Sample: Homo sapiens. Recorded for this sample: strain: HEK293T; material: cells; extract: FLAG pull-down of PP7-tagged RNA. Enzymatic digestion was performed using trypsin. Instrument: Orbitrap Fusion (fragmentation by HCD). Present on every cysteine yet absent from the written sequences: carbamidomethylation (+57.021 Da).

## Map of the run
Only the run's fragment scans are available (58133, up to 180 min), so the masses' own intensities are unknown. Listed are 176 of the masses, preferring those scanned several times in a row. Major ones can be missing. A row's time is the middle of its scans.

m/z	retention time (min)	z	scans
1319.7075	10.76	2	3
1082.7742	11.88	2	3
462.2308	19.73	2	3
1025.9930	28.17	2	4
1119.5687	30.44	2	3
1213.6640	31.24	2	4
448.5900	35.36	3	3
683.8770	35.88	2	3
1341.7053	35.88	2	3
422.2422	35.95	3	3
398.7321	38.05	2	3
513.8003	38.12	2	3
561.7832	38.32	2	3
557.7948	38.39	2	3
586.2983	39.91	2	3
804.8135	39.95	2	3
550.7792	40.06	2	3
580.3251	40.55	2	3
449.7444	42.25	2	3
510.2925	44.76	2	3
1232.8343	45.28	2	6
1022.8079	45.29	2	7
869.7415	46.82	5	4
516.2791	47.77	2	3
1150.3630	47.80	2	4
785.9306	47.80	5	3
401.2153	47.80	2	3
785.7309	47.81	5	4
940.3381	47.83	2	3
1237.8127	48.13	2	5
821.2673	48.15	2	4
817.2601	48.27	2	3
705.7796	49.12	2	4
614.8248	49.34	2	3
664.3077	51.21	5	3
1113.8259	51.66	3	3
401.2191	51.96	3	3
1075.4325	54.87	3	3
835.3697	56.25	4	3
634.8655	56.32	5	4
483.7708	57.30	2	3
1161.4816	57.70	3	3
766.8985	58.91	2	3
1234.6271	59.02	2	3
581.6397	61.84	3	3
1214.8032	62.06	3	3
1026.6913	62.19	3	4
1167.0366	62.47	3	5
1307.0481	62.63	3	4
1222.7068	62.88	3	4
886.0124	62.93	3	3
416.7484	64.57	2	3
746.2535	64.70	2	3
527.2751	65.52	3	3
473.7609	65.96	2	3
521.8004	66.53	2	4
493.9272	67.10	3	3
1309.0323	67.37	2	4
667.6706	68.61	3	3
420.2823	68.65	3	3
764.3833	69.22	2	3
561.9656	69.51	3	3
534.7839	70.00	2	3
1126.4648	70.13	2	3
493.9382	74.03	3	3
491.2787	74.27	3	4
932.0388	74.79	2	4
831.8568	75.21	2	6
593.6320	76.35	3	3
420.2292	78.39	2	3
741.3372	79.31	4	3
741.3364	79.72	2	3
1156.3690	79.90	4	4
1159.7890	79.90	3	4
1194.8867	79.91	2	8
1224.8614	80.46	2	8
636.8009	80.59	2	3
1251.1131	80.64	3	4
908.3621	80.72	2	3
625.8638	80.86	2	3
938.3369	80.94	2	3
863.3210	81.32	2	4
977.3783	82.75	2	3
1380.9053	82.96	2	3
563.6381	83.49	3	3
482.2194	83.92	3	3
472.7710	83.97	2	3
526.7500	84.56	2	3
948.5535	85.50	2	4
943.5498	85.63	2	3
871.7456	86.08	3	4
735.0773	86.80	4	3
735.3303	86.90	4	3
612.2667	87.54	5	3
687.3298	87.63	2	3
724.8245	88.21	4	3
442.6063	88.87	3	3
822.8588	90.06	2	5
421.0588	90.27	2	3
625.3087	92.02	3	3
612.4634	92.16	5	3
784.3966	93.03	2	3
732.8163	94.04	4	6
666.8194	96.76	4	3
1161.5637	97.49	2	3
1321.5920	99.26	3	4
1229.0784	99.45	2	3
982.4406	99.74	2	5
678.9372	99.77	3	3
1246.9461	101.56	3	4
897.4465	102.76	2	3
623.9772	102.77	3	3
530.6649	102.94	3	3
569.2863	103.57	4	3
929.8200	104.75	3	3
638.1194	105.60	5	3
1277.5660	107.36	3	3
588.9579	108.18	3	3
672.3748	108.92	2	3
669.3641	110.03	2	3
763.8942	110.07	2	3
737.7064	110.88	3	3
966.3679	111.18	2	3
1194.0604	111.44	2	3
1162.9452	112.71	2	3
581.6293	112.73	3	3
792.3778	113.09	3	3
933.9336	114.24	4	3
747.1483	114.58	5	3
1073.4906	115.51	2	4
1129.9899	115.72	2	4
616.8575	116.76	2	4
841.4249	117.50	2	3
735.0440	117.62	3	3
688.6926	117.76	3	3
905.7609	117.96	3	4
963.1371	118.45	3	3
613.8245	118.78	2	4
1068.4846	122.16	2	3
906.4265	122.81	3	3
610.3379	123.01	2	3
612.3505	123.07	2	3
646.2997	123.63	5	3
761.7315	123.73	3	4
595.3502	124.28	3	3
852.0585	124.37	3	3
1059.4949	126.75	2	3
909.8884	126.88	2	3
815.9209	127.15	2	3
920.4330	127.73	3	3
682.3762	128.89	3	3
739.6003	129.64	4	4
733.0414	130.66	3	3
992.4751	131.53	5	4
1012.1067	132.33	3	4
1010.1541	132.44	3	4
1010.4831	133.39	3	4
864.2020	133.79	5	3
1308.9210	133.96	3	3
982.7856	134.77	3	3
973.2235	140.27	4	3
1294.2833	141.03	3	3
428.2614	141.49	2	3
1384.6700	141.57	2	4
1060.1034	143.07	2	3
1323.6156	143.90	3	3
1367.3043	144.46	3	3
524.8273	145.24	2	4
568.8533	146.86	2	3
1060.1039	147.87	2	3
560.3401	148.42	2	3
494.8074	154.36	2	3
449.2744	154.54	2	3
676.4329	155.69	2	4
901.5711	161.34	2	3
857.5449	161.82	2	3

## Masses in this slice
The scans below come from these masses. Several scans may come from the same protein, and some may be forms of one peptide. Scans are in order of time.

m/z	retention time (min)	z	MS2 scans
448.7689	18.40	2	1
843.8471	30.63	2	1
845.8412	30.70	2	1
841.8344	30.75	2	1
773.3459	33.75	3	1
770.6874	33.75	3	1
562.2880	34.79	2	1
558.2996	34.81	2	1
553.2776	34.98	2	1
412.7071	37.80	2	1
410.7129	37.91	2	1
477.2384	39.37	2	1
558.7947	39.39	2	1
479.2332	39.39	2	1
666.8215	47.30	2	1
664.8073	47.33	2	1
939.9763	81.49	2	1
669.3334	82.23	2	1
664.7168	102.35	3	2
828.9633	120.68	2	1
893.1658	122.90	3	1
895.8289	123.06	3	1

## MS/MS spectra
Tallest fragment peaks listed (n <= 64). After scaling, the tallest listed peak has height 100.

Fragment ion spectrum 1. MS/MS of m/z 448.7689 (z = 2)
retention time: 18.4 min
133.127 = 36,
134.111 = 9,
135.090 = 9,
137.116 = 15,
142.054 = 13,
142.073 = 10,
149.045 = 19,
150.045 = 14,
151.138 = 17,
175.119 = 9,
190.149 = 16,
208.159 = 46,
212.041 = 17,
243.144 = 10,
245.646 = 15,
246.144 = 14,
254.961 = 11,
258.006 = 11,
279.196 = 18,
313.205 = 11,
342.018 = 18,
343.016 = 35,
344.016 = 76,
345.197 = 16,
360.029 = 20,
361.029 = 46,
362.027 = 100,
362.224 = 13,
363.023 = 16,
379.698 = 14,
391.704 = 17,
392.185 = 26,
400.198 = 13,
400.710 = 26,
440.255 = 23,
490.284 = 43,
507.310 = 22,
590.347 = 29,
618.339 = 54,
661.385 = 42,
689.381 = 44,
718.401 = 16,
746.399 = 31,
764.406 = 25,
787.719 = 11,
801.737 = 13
Fragment ions: 151.138 = y1 +K[+4.0251] | 208.159 = y2 +G | 279.196 = y3 +A | 362.224 = b3 +R[+6.0201]QA | 490.284 = b4 +Q | 245.646 = b4²⁺ | 618.339 = b5 +Q | 689.381 = b6 +A | 345.197 = b6²⁺ | 746.399 = b7 +G | 133.127 = y1-H2O | 134.111 = y1-NH3 | 190.149 = y2-H2O | 590.347 = a5 | 661.385 = a6 | 718.401 = a7 | 440.255 = precursor-NH3²⁺
Plausible peptides:
1) R[+6.0201]QAQQAGK[+4.0251] (confidence 0.99)

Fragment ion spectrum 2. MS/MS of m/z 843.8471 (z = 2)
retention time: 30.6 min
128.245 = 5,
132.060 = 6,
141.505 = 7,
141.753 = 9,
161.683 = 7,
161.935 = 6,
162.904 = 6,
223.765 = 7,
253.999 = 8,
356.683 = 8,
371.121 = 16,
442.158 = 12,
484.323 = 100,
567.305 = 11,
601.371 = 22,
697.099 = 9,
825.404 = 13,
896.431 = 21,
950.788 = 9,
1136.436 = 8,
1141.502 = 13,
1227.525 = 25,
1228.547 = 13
Fragment ions: 567.305 = y6 | 825.404 = y8 +EE | 896.431 = y9 +A | 1227.525 = y12 +SDE | 371.121 = b4-H2O | 442.158 = b5-H2O
Plausible peptides:
1) ESDGASDEAEESGSQGK[+4.0251] (confidence 0.90)

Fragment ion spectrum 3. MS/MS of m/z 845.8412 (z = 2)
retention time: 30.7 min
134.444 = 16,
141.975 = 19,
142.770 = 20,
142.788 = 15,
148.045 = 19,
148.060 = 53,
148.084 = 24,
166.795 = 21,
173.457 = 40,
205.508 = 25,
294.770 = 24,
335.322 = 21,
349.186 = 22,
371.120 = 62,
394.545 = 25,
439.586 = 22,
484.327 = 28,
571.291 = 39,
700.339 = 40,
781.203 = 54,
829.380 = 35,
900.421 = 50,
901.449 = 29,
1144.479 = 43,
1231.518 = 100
Compared with scan 2, the neutral mass is about 3.99 Da heavier. Shifted by that mass: that scan's y6 to 571.291, y8 to 829.380, y9 to 900.421, y12 to 1231.518.
Fragment ions: 571.291 = y6 | 700.339 = y7 +E | 829.380 = y8 +E | 900.421 = y9 +A | 1144.479 = y11 +DE | 1231.518 = y12 +S | 371.120 = b4-H2O
Plausible peptides:
1) ESDGASDEAEESGSQGK[+8.0142] (confidence 0.90)

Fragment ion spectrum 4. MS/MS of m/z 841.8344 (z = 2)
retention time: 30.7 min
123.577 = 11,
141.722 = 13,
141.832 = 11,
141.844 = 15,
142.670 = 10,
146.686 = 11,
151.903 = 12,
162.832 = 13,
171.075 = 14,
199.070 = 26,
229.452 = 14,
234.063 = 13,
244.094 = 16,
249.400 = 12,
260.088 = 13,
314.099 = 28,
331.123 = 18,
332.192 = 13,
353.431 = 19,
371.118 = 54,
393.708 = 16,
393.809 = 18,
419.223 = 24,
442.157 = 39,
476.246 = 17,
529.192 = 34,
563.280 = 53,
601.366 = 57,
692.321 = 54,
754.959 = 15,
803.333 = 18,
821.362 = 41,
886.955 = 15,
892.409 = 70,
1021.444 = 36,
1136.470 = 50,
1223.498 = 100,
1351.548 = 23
Relative to scan 2, the neutral mass is about 4.03 Da lighter. Moved by the same mass: that scan's y6 to 563.280, y8 to 821.362, y9 to 892.409, y12 to 1223.498.
Fragment ions: 332.192 = y3 +QGK | 419.223 = y4 +S | 476.246 = y5 +G | 563.280 = y6 +S | 692.321 = y7 +E | 821.362 = y8 +E | 892.409 = y9 +A | 1021.444 = y10 +E | 1136.470 = y11 +D | 1223.498 = y12 +S | 1351.548 = y14 +GA | 199.070 = b2-H2O | 314.099 = b3-H2O | 371.118 = b4-H2O | 442.157 = b5-H2O | 529.192 = b6-H2O | 244.094 = int(DGA) | 260.088 = int(SDG) | 331.123 = int(SDGA)
Plausible peptides:
1) ESDGASDEAEESGSQGK (confidence 0.99)

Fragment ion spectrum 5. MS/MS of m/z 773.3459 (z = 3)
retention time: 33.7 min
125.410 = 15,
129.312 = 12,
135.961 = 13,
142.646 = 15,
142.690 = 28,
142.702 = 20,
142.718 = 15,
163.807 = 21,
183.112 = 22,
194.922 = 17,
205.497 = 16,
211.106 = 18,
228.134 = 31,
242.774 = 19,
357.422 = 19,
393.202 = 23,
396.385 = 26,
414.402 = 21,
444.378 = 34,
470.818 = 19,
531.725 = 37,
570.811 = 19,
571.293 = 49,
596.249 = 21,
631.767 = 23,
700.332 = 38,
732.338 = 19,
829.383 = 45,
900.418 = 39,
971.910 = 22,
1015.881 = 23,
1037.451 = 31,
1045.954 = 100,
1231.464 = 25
Relative to scan 3, the neutral mass is about 627.35 Da heavier. Shared peaks include scan 3's y6, y7, y8 and y9.
Fragment ions: 571.293 = y6 | 700.332 = y7 +E | 829.383 = y8 +E | 900.418 = y9 +A | 1045.954 = y20²⁺ | 228.134 = b2 +LN | 211.106 = b2-NH3
Plausible peptides:
1) LNPHR[+10.0083]ESDGASDEAEESGSQGK[+8.0142] (confidence 0.60)

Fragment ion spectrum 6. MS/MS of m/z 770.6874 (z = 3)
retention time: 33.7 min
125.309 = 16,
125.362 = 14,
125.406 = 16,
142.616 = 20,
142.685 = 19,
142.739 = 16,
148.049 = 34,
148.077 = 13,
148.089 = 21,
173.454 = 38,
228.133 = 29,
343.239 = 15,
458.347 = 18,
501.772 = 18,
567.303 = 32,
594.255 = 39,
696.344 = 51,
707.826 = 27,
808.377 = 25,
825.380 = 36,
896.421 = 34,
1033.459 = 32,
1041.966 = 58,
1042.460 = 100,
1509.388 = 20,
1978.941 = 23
Fragment ions: 567.303 = y6 | 696.344 = y7 +E | 825.380 = y8 +E | 896.421 = y9 +A | 1041.966 = y20²⁺ | 228.133 = b2 +LN | 707.826 = b13²⁺ | 1033.459 = y20-NH3²⁺ | 1042.460 = y20²⁺ iso1
Plausible peptides:
1) LNPHR[+6.0201]ESDGASDEAEESGSQGK[+4.0251] (confidence 0.60)

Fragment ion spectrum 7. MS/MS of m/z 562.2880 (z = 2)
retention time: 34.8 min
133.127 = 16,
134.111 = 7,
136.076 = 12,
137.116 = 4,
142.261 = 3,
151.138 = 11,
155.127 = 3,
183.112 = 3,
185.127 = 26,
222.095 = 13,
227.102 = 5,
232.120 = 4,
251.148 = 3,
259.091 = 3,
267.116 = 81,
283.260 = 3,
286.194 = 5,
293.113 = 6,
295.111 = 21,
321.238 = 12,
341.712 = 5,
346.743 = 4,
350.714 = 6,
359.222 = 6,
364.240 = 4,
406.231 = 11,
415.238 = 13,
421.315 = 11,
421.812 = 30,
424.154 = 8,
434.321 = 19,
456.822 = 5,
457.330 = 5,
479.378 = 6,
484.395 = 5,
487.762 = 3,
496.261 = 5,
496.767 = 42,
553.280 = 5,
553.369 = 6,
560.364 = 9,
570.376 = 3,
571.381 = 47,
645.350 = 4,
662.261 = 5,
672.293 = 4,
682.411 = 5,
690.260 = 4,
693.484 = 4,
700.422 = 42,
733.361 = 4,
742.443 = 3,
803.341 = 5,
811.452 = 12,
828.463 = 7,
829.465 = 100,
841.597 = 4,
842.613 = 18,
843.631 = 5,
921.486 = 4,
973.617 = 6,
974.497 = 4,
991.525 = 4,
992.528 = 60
Fragment ions: 185.127 = y1 +R[+10.0083] | 321.238 = y2 +K[+8.0142] | 434.321 = y3 +L | 571.381 = y4 +H | 286.194 = y4²⁺ | 700.422 = y5 +E | 350.714 = y5²⁺ | 829.465 = y6 +E | 415.238 = y6²⁺ | 992.528 = y7 +Y | 496.767 = y7²⁺ | 295.111 = b2 +MY | 424.154 = b3 +E | 690.260 = b5 +EH | 803.341 = b6 +L | 553.369 = y4-H2O | 682.411 = y5-H2O | 341.712 = y5-H2O²⁺ | 811.452 = y6-H2O | 406.231 = y6-H2O²⁺ | 487.762 = y7-H2O²⁺ | 267.116 = a2 | 662.261 = a5 | 553.280 = precursor-H2O²⁺ | 259.091 = int(EE) | 293.113 = int(YE) | 136.076 = imm(Y)
Plausible peptides:
1) MYEEHLK[+8.0142]R[+10.0083] (confidence 0.99)

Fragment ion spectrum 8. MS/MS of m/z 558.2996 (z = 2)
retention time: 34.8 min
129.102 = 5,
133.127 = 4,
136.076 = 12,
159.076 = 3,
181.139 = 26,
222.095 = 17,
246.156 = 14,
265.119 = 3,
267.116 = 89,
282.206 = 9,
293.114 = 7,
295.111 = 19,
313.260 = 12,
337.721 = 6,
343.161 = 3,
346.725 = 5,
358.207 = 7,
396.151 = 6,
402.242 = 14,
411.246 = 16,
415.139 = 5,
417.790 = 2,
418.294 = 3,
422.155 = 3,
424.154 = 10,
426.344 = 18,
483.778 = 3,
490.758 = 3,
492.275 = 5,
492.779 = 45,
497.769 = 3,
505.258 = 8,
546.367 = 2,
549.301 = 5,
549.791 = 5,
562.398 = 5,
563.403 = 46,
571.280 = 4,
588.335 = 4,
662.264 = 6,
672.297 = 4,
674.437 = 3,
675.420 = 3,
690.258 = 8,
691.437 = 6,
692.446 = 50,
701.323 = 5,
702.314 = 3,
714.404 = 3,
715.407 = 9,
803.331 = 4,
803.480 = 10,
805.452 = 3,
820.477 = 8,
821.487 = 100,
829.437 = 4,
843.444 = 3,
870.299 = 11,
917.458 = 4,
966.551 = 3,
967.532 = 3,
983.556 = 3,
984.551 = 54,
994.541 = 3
Compared with scan 7, the neutral mass is about 7.98 Da lighter. The peaks in common include that scan's b2, b3, b5 and b6. Moved by the same mass, divided by the ion's charge: scan 7's y2 to 313.260, y3 to 426.344, y4 to 563.403, y4²⁺ to 282.206, y5 to 692.446.
Fragment ions: 181.139 = y1 +R[+6.0201] | 313.260 = y2 +K[+4.0251] | 426.344 = y3 +L | 563.403 = y4 +H | 282.206 = y4²⁺ | 692.446 = y5 +E | 346.725 = y5²⁺ | 821.487 = y6 +E | 411.246 = y6²⁺ | 984.551 = y7 +Y | 492.779 = y7²⁺ | 295.111 = b2 +MY | 424.154 = b3 +E | 690.258 = b5 +EH | 803.331 = b6 +L | 674.437 = y5-H2O | 675.420 = y5-NH3 | 337.721 = y5-H2O²⁺ | 803.480 = y6-H2O | 402.242 = y6-H2O²⁺ | 966.551 = y7-H2O | 967.532 = y7-NH3 | 483.778 = y7-H2O²⁺ | 917.458 = b7-H2O | 267.116 = a2 | 662.264 = a5 | 549.791 = precursor-NH3²⁺ | 265.119 = int(YE-CO) | 293.114 = int(YE) | 396.151 = int(EEH) | 422.155 = int(YEE) | 136.076 = imm(Y)
Plausible peptides:
1) MYEEHLK[+4.0251]R[+6.0201] (confidence 0.99)

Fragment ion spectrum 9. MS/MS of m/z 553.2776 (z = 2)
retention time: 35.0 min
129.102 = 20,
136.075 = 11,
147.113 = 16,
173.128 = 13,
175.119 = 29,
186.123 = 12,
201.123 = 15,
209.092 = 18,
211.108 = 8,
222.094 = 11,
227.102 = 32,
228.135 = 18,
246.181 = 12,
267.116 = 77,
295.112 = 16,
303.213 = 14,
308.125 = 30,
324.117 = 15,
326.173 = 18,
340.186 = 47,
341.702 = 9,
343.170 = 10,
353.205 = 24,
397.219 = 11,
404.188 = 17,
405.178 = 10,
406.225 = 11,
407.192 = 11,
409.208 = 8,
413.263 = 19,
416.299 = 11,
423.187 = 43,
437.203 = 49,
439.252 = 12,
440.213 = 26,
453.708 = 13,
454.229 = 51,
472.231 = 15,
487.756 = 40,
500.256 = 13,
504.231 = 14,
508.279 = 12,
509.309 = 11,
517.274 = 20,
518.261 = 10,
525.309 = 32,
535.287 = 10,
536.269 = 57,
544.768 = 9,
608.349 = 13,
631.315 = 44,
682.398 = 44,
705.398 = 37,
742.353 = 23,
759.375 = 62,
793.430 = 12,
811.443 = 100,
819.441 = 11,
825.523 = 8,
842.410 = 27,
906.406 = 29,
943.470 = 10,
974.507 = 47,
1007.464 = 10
Compared with scan 8, this peptide measures about 10.04 Da lighter. Shared peaks include scan 8's b2. Shifted by that mass, divided by the ion's charge: that scan's y2 to 303.213, y3 to 416.299, y5 to 682.398, y5²⁺ to 341.702, y6 to 811.443.
Fragment ions: 175.119 = y1 +R | 303.213 = y2 +K | 416.299 = y3 +L | 682.398 = y5 +EH | 341.702 = y5²⁺ | 811.443 = y6 +E | 406.225 = y6²⁺ | 974.507 = y7 +Y | 487.756 = y7²⁺ | 295.112 = b2 +MY | 793.430 = y6-H2O | 397.219 = y6-H2O²⁺ | 267.116 = a2 | 544.768 = precursor-NH3²⁺ | 136.075 = imm(Y)
Plausible peptides:
1) MYEEHLKR (confidence 0.99)

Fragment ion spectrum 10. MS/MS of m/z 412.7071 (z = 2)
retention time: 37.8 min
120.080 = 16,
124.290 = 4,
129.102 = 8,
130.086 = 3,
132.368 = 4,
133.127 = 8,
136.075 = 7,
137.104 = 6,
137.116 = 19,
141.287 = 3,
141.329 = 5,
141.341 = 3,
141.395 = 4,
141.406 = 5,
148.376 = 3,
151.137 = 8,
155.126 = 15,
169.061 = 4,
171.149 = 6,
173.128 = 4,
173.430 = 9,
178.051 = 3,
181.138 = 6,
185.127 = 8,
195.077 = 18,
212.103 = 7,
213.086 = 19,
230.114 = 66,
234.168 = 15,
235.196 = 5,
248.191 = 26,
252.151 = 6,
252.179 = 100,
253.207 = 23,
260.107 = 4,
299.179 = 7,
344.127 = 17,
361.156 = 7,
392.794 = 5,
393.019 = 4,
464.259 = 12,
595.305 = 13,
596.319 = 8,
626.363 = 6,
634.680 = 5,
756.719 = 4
Fragment ions: 155.126 = y1 +K[+8.0142] | 252.179 = y2 +P | 464.259 = y4 +PD | 595.305 = y5 +M | 230.114 = b2 +TQ | 361.156 = b3 +M | 137.116 = y1-H2O | 234.168 = y2-H2O | 212.103 = b2-H2O | 213.086 = b2-NH3 | 344.127 = b3-NH3 | 260.107 = int(QM)
Plausible peptides:
1) TQMPDPK[+8.0142] (confidence 0.95)

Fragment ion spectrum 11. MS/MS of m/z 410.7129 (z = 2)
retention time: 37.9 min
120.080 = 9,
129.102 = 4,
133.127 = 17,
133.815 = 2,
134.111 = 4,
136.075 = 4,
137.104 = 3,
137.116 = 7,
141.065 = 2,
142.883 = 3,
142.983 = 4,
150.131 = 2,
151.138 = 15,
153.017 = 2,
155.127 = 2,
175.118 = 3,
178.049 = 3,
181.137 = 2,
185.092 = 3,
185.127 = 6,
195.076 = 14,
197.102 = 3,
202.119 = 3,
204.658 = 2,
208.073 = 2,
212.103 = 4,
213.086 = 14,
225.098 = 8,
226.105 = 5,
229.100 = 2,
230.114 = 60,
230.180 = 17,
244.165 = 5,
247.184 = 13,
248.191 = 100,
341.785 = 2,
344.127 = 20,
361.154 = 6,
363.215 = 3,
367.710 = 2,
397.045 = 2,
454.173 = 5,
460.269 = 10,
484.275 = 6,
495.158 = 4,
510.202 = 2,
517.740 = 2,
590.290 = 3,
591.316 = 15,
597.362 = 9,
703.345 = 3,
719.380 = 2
Relative to scan 10, the neutral mass is about 3.99 Da lighter. Recurring here: scan 10's b2 and b3. Shifted by that mass: scan 10's y1 to 151.138, y2 to 248.191, y4 to 460.269, y5 to 591.316.
Fragment ions: 151.138 = y1 +K[+4.0251] | 248.191 = y2 +P | 363.215 = y3 +D | 460.269 = y4 +P | 591.316 = y5 +M | 230.114 = b2 +TQ | 361.154 = b3 +M | 133.127 = y1-H2O | 134.111 = y1-NH3 | 230.180 = y2-H2O | 212.103 = b2-H2O | 213.086 = b2-NH3 | 344.127 = b3-NH3 | 202.119 = a2 | 229.100 = int(MP)
Plausible peptides:
1) TQMPDPK[+4.0251] (confidence 0.99)

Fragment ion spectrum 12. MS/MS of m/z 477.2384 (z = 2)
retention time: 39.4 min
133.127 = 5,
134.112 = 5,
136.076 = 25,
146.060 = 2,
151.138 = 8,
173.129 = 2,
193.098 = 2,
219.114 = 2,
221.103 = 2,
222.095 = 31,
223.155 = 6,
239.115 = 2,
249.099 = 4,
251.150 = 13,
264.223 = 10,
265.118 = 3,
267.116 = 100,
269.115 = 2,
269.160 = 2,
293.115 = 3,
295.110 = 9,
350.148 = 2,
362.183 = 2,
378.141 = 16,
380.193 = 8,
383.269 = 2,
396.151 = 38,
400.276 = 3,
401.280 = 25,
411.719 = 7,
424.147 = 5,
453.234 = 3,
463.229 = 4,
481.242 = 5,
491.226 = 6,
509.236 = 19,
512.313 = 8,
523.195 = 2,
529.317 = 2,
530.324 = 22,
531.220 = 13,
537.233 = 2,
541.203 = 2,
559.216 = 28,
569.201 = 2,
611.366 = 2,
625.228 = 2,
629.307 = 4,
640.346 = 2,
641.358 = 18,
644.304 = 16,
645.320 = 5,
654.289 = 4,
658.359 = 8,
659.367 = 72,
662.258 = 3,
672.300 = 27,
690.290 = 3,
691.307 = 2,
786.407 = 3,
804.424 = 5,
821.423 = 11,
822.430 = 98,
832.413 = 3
Relative to scan 9, the neutral mass is about 152.08 Da lighter. Shared peaks include that scan's b2. Moved by the same mass: scan 9's y2 to 151.138 (y1 here), y3 to 264.223 (y2 here), y5 to 530.324 (y4 here), y6 to 659.367 (y5 here), y7 to 822.430 (y6 here).
Fragment ions: 151.138 = y1 +K[+4.0251] | 264.223 = y2 +L | 401.280 = y3 +H | 530.324 = y4 +E | 659.367 = y5 +E | 822.430 = y6 +Y | 411.719 = y6²⁺ | 295.110 = b2 +MY | 133.127 = y1-H2O | 134.112 = y1-NH3 | 383.269 = y3-H2O | 512.313 = y4-H2O | 641.358 = y5-H2O | 804.424 = y6-H2O | 267.116 = a2 | 223.155 = int(HL-CO) | 251.150 = int(HL) | 265.118 = int(YE-CO) | 293.115 = int(YE) | 362.183 = int(EHL-H2O) | 378.141 = int(EEH-H2O) | 380.193 = int(EHL) | 396.151 = int(EEH) | 509.236 = int(EEHL) | 559.216 = int(YEEH) | 136.076 = imm(Y)
Plausible peptides:
1) MYEEHLK[+4.0251] (confidence 0.99)

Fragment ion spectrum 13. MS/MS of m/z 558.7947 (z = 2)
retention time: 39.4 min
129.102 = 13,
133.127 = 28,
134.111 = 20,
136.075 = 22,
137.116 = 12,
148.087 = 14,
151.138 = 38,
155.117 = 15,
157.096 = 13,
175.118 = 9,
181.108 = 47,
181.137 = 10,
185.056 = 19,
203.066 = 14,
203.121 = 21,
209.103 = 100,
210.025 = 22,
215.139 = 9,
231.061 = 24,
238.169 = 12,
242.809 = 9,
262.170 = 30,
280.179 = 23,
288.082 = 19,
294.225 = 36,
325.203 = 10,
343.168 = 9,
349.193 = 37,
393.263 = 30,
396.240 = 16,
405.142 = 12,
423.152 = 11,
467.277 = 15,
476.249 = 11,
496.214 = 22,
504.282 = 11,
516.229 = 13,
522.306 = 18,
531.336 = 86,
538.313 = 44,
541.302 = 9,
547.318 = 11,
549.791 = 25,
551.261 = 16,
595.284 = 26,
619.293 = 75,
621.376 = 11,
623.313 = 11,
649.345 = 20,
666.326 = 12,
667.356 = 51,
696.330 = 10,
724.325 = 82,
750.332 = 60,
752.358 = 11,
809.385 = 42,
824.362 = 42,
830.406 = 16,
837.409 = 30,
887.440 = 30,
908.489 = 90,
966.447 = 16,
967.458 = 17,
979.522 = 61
Fragment ions: 151.138 = y1 +K[+4.0251] | 280.179 = y2 +E | 393.263 = y3 +L | 522.306 = y4 +E | 621.376 = y5 +V | 908.489 = y8 +GTE | 979.522 = y9 +A | 209.103 = b2 +HA | 496.214 = b5 +GTE | 595.284 = b6 +V | 724.325 = b7 +E | 837.409 = b8 +L | 966.447 = b9 +E | 133.127 = y1-H2O | 134.111 = y1-NH3 | 262.170 = y2-H2O | 181.108 = a2 | 696.330 = a7 | 549.791 = precursor-H2O²⁺ | 967.458 = b9 iso1
Plausible peptides:
1) HAGTEVELEK[+4.0251] (confidence 0.99)

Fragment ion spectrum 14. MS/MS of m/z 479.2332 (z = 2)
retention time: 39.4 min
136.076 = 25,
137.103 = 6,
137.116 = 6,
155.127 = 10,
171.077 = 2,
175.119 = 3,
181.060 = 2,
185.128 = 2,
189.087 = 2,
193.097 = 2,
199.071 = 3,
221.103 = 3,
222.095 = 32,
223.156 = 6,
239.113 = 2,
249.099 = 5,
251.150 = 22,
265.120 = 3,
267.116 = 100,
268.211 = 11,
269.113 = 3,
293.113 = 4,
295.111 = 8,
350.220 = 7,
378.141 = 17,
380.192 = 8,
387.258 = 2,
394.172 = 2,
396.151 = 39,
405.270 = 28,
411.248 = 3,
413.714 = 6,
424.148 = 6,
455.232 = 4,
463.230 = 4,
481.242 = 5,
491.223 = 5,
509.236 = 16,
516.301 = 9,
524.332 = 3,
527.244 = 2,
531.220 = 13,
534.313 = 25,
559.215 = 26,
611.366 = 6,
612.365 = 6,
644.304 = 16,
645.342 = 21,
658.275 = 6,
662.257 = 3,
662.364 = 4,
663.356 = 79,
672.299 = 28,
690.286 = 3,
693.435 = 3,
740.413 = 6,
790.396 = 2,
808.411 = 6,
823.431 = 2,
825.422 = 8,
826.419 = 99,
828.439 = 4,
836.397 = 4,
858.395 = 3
Against scan 12, this peptide measures about 3.99 Da heavier. The peaks in common include that scan's b2. Moved by the same mass: scan 12's y1 to 155.127, y2 to 268.211, y3 to 405.270, y4 to 534.313, y5 to 663.356.
Fragment ions: 155.127 = y1 +K[+8.0142] | 268.211 = y2 +L | 405.270 = y3 +H | 534.313 = y4 +E | 663.356 = y5 +E | 826.419 = y6 +Y | 413.714 = y6²⁺ | 295.111 = b2 +MY | 137.116 = y1-H2O | 387.258 = y3-H2O | 516.301 = y4-H2O | 645.342 = y5-H2O | 808.411 = y6-H2O | 267.116 = a2 | 223.156 = int(HL-CO) | 251.150 = int(HL) | 265.120 = int(YE-CO) | 293.113 = int(YE) | 378.141 = int(EEH-H2O) | 380.192 = int(EHL) | 396.151 = int(EEH) | 509.236 = int(EEHL) | 559.215 = int(YEEH) | 136.076 = imm(Y)
Plausible peptides:
1) MYEEHLK[+8.0142] (confidence 0.99)

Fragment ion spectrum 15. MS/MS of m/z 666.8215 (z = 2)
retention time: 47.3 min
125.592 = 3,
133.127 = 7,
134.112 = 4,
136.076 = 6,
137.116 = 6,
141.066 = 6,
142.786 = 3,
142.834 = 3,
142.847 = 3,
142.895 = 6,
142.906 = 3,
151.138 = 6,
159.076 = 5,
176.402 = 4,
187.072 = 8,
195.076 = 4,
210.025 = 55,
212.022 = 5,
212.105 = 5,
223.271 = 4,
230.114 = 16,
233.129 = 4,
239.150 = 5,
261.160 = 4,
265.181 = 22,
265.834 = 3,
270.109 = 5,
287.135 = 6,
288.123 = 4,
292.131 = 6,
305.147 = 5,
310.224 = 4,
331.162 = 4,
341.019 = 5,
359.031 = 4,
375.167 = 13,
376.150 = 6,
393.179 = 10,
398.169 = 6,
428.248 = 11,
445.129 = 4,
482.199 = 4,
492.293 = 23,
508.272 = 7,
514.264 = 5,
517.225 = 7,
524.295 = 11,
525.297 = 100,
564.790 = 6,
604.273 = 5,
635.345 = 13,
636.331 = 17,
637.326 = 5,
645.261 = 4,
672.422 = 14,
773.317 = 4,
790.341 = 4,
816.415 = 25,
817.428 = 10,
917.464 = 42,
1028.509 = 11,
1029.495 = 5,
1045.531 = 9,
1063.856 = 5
Fragment ions: 151.138 = y1 +K[+4.0251] | 265.181 = y2 +N | 428.248 = y3 +Y | 525.297 = y4 +P | 816.415 = y6 +YQ | 917.464 = y7 +T | 1045.531 = y8 +Q | 187.072 = b2 +AD | 288.123 = b3 +T | 517.225 = b5 +QT | 133.127 = y1-H2O | 134.112 = y1-NH3 | 508.272 = y4-NH3 | 636.331 = y5-NH3 | 1028.509 = y8-NH3 | 514.264 = y8-H2O²⁺ | 564.790 = y9-H2O²⁺ | 270.109 = b3-H2O | 398.169 = b4-H2O | 790.341 = b7-H2O | 159.076 = a2 | 212.105 = int(TQ-H2O) | 230.114 = int(TQ) | 292.131 = int(YQ) | 331.162 = int(TQT) | 375.167 = int(PYN) | 393.179 = int(QTY) | 136.076 = imm(Y)
Plausible peptides:
1) ADTQTYQPYNK[+4.0251] (confidence 0.99)

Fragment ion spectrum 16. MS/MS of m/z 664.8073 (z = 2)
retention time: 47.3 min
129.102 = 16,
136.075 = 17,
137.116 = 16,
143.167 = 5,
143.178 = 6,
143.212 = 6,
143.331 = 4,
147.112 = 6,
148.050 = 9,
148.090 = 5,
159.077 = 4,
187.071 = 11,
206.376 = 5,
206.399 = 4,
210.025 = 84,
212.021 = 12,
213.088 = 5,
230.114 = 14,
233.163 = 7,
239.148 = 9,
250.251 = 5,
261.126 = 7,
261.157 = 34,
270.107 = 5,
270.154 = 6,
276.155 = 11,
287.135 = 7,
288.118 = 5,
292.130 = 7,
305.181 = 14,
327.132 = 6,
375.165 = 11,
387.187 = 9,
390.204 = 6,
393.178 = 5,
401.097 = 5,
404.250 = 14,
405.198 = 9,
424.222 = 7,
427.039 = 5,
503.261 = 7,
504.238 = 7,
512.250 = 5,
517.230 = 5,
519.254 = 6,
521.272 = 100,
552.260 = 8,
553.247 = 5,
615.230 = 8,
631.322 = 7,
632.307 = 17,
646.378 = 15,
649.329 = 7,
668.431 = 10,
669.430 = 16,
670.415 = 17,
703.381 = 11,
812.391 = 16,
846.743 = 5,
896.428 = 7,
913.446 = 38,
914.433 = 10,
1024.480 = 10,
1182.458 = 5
Relative to scan 15, this peptide measures about 4.03 Da lighter. The peaks in common include that scan's b2, b3 and b5. Shifted by that mass: that scan's y1 to 147.112, y2 to 261.157, y3 to 424.222, y4 to 521.272, y6 to 812.391.
Fragment ions: 147.112 = y1 +K | 261.157 = y2 +N | 424.222 = y3 +Y | 521.272 = y4 +P | 649.329 = y5 +Q | 812.391 = y6 +Y | 913.446 = y7 +T | 187.071 = b2 +AD | 288.118 = b3 +T | 517.230 = b5 +QT | 129.102 = y1-H2O | 503.261 = y4-H2O | 504.238 = y4-NH3 | 632.307 = y5-NH3 | 896.428 = y7-NH3 | 1024.480 = y8-NH3 | 512.250 = y8-H2O²⁺ | 270.107 = b3-H2O | 159.077 = a2 | 375.165 = int(PYN) | 393.178 = int(QTY) | 136.075 = imm(Y)
Plausible peptides:
1) ADTQTYQPYNK (confidence 0.99)

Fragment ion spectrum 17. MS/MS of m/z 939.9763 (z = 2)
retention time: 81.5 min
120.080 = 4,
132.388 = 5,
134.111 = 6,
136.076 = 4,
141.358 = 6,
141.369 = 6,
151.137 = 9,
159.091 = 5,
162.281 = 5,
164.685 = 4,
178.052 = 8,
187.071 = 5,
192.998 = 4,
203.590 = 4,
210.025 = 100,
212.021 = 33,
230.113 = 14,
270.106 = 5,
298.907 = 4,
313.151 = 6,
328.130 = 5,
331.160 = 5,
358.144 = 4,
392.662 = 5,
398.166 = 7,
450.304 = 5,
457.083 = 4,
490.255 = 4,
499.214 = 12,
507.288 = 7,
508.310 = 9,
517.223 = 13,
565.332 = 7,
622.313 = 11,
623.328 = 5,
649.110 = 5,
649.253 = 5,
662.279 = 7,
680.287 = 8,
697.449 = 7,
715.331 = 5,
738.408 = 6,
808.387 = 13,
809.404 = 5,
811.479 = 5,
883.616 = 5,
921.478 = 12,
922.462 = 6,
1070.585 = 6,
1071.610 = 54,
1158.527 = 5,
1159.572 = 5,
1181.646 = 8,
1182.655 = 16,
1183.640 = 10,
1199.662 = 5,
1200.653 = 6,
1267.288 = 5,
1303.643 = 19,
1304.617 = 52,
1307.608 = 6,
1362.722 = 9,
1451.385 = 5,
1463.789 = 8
Compared with scan 15, this peptide measures about 546.31 Da heavier. Shared peaks include that scan's b2, b5 and y1. Moved by the same mass: that scan's y2 to 811.479 (y6 here), y4 to 1071.610 (y8 here), y6 to 1362.722 (y10 here), y7 to 1463.789 (y11 here).
Fragment ions: 151.137 = y1 +K[+4.0251] | 450.304 = y3 +WI | 565.332 = y4 +D | 697.449 = y5 +K[+4.0251] | 811.479 = y6 +N | 1071.610 = y8 +PY | 1199.662 = y9 +Q | 1362.722 = y10 +Y | 1463.789 = y11 +T | 187.071 = b2 +AD | 517.223 = b5 +TQT | 680.287 = b6 +Y | 715.331 = b12²⁺ | 134.111 = y1-NH3 | 1181.646 = y9-H2O | 1182.655 = y9-NH3 | 270.106 = b3-H2O | 398.166 = b4-H2O | 499.214 = b5-H2O | 662.279 = b6-H2O | 313.151 = int(TQT-H2O) | 331.160 = int(TQT) | 507.288 = int(PYNK[+4.0251]) | 622.313 = int(PYNK[+4.0251]D) | 808.387 = int(PYNK[+4.0251]DW) | 136.076 = imm(Y) | 159.091 = imm(W)
Plausible peptides:
1) ADTQTYQPYNK[+4.0251]DWIK[+4.0251] (confidence 0.99)

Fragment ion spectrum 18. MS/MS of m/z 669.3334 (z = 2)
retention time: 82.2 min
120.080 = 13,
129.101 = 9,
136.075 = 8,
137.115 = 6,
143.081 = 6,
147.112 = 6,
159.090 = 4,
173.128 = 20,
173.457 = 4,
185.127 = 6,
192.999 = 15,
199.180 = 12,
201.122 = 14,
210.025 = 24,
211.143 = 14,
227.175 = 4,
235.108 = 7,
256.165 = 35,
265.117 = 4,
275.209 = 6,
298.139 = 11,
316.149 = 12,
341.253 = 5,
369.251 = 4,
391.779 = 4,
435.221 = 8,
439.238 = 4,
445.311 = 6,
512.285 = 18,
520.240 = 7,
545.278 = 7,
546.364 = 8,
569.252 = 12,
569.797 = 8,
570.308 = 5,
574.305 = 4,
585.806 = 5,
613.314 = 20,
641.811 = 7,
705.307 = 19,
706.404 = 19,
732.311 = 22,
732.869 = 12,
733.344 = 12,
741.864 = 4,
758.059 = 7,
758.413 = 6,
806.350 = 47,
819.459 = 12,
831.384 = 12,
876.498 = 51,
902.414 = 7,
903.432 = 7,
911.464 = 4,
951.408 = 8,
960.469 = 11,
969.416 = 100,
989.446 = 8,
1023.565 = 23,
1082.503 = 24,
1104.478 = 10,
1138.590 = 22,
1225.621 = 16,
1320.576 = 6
Fragment ions: 185.127 = y1 +R[+10.0083] | 545.278 = y4 +TVC | 705.307 = y5 +C | 806.350 = y6 +T | 969.416 = y7 +Y | 1082.503 = y8 +I | 143.081 = b2 +AA | 256.165 = b3 +L | 369.251 = b4 +I | 951.408 = y7-H2O | 341.253 = a4 | 136.075 = imm(Y)
Plausible peptides:
1) AALIYTCTVCR[+10.0083] (confidence 0.99)

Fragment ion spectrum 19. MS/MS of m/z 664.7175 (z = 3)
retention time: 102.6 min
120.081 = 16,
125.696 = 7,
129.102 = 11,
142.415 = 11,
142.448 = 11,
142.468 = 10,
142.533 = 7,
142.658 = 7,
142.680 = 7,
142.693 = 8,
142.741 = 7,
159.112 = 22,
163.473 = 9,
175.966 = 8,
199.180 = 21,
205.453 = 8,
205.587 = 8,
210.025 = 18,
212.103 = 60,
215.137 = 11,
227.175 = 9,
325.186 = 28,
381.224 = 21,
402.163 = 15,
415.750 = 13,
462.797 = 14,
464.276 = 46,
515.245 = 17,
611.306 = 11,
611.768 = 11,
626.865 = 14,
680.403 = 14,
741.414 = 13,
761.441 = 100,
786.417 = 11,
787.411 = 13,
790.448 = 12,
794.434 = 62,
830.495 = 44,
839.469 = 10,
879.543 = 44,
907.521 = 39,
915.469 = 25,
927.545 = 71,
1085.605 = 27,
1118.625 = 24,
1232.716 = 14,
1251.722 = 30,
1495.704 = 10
Fragment ions: 830.495 = y9 | 415.750 = y9²⁺ | 927.545 = y10 +P | 464.276 = y10²⁺ | 1251.722 = y13 +PNL | 227.175 = b2 +IL | 741.414 = b7 | 611.306 = b6-NH3 | 199.180 = a2 | 212.103 = int(PGG) | 325.186 = int(NIP) | 402.163 = int(SAEN)
Plausible peptides:
1) ILSAENIPNLPPGGGLAGK[+8.0142]R[+10.0083] (confidence 0.60)

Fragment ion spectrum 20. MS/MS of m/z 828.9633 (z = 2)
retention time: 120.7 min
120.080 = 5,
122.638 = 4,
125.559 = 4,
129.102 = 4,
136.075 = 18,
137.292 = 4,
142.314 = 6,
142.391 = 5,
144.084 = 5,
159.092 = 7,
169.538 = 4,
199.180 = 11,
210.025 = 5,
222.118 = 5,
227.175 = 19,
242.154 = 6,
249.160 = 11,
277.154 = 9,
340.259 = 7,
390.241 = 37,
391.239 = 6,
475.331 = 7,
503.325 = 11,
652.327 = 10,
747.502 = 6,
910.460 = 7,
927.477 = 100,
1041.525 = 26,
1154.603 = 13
Fragment ions: 927.477 = y8 | 1041.525 = y9 +N | 1154.603 = y10 +L | 227.175 = b2 +LL | 390.241 = b3 +Y | 503.325 = b4 +I | 129.102 = y1-H2O | 910.460 = y8-NH3 | 199.180 = a2 | 475.331 = a4 | 249.160 = int(LY-CO) | 277.154 = int(LY) | 652.327 = int(PPETQV) | 136.075 = imm(Y)
Plausible peptides:
1) LLYILNPPETQVEK (confidence 0.90)

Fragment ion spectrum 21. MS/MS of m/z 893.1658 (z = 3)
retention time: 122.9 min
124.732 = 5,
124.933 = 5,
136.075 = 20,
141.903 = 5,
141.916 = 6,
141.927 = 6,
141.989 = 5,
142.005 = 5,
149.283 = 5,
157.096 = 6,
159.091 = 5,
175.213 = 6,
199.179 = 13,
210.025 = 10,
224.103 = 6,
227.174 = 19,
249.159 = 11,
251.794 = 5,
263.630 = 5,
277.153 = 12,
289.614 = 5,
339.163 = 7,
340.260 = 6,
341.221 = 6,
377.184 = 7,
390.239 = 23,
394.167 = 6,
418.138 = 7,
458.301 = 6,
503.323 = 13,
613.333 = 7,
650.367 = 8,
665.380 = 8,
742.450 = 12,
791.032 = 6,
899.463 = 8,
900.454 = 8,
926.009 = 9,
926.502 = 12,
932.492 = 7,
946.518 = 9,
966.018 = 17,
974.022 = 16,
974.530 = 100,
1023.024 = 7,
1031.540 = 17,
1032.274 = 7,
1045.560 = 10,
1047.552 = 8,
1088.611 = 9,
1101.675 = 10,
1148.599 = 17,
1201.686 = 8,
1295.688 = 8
Compared with scan 20, this peptide measures about 1020.56 Da heavier. Recurring here: that scan's b2, b3 and b4.
Fragment ions: 665.380 = y6 | 926.009 = y16²⁺ | 974.530 = y17²⁺ +P | 1031.540 = y18²⁺ +N | 227.174 = b2 +LL | 390.239 = b3 +Y | 503.323 = b4 +I | 966.018 = y17-NH3²⁺ | 1023.024 = y18-NH3²⁺ | 199.179 = a2 | 249.159 = int(LY-CO) | 277.153 = int(LY) | 341.221 = int(ILN) | 136.075 = imm(Y)
Plausible peptides:
1) LLYILNPPETQVEK[+4.0251]EQITGQIDK[+4.0251] (confidence 0.90)

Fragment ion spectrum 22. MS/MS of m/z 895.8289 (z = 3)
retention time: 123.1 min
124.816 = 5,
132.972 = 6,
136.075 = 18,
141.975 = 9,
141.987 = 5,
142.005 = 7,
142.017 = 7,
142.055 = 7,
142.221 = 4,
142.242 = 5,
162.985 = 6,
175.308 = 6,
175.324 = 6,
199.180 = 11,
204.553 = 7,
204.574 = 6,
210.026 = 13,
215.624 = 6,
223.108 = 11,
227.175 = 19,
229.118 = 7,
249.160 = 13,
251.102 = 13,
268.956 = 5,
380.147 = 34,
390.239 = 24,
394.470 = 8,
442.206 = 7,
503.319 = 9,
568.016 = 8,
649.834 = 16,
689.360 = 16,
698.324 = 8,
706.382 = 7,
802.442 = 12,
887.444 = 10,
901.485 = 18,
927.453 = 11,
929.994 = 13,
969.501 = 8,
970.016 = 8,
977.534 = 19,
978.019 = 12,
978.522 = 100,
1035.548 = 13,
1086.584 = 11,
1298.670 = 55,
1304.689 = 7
Compared with scan 21, this peptide measures about 7.99 Da heavier. Shared peaks include that scan's b2, b3 and b4. Shifted by that mass, divided by the ion's charge: scan 21's y16²⁺ to 929.994, y17²⁺ to 978.522, y18²⁺ to 1035.548.
Fragment ions: 1304.689 = y11 | 929.994 = y16²⁺ | 978.522 = y17²⁺ +P | 1035.548 = y18²⁺ +N | 227.175 = b2 +LL | 390.239 = b3 +Y | 503.319 = b4 +I | 969.501 = y17-H2O²⁺ | 970.016 = y17-NH3²⁺ | 199.180 = a2 | 136.075 = imm(Y)
Plausible peptides:
1) LLYILNPPETQVEK[+8.0142]EQITGQIDK[+8.0142] (confidence 0.90)

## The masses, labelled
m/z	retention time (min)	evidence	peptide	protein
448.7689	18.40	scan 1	R[+6.0201]QAQQAGK[+4.0251]	ERH
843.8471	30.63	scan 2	ESDGASDEAEESGSQGK[+4.0251]	PPM1B
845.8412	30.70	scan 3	ESDGASDEAEESGSQGK[+8.0142]	PPM1B
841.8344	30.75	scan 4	ESDGASDEAEESGSQGK	PPM1B
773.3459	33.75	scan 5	LNPHR[+10.0083]ESDGASDEAEESGSQGK[+8.0142] (uncertain)	PPM1B, if the peptide is right
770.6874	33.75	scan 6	LNPHR[+6.0201]ESDGASDEAEESGSQGK[+4.0251] (uncertain)	PPM1B, if the peptide is right
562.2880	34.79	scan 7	MYEEHLK[+8.0142]R[+10.0083]	ERH
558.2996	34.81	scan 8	MYEEHLK[+4.0251]R[+6.0201]	ERH
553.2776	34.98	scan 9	MYEEHLKR	ERH
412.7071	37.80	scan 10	TQMPDPK[+8.0142]	ZNF706
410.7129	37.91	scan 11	TQMPDPK[+4.0251]	ZNF706
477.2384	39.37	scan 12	MYEEHLK[+4.0251]	ERH
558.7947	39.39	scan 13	HAGTEVELEK[+4.0251]	RBBP6
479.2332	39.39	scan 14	MYEEHLK[+8.0142]	ERH
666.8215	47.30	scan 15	ADTQTYQPYNK[+4.0251]	ERH
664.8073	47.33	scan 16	ADTQTYQPYNK	ERH
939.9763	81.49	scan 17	ADTQTYQPYNK[+4.0251]DWIK[+4.0251]	ERH
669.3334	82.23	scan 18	AALIYTCTVCR[+10.0083]	ZNF706
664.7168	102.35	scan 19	ILSAENIPNLPPGGGLAGK[+8.0142]R[+10.0083] (uncertain)	PPM1B, if the peptide is right
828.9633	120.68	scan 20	LLYILNPPETQVEK	RBBP6
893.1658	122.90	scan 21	LLYILNPPETQVEK[+4.0251]EQITGQIDK[+4.0251]	RBBP6
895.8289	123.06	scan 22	LLYILNPPETQVEK[+8.0142]EQITGQIDK[+8.0142]	RBBP6

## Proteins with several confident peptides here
- Scans 1, 7, 8, 9, 12, 14, 15, 16 and 17: 5 peptides of Enhancer of rudimentary homolog (ERH, P84090). These scans cover residues 35-42, 74-88 and 97-104 of its 104 residues.
- Scans 10, 11 and 18: 2 peptides of Zinc finger protein 706 (ZNF706, Q9Y5V0). These scans cover residues 35-52 of its 76 residues.
- Scans 13, 20, 21 and 22: 3 peptides of E3 ubiquitin-protein ligase RBBP6 (RBBP6, Q7Z6E9). These scans cover residues 1587-1609 and 1750-1759 of its 1792 residues.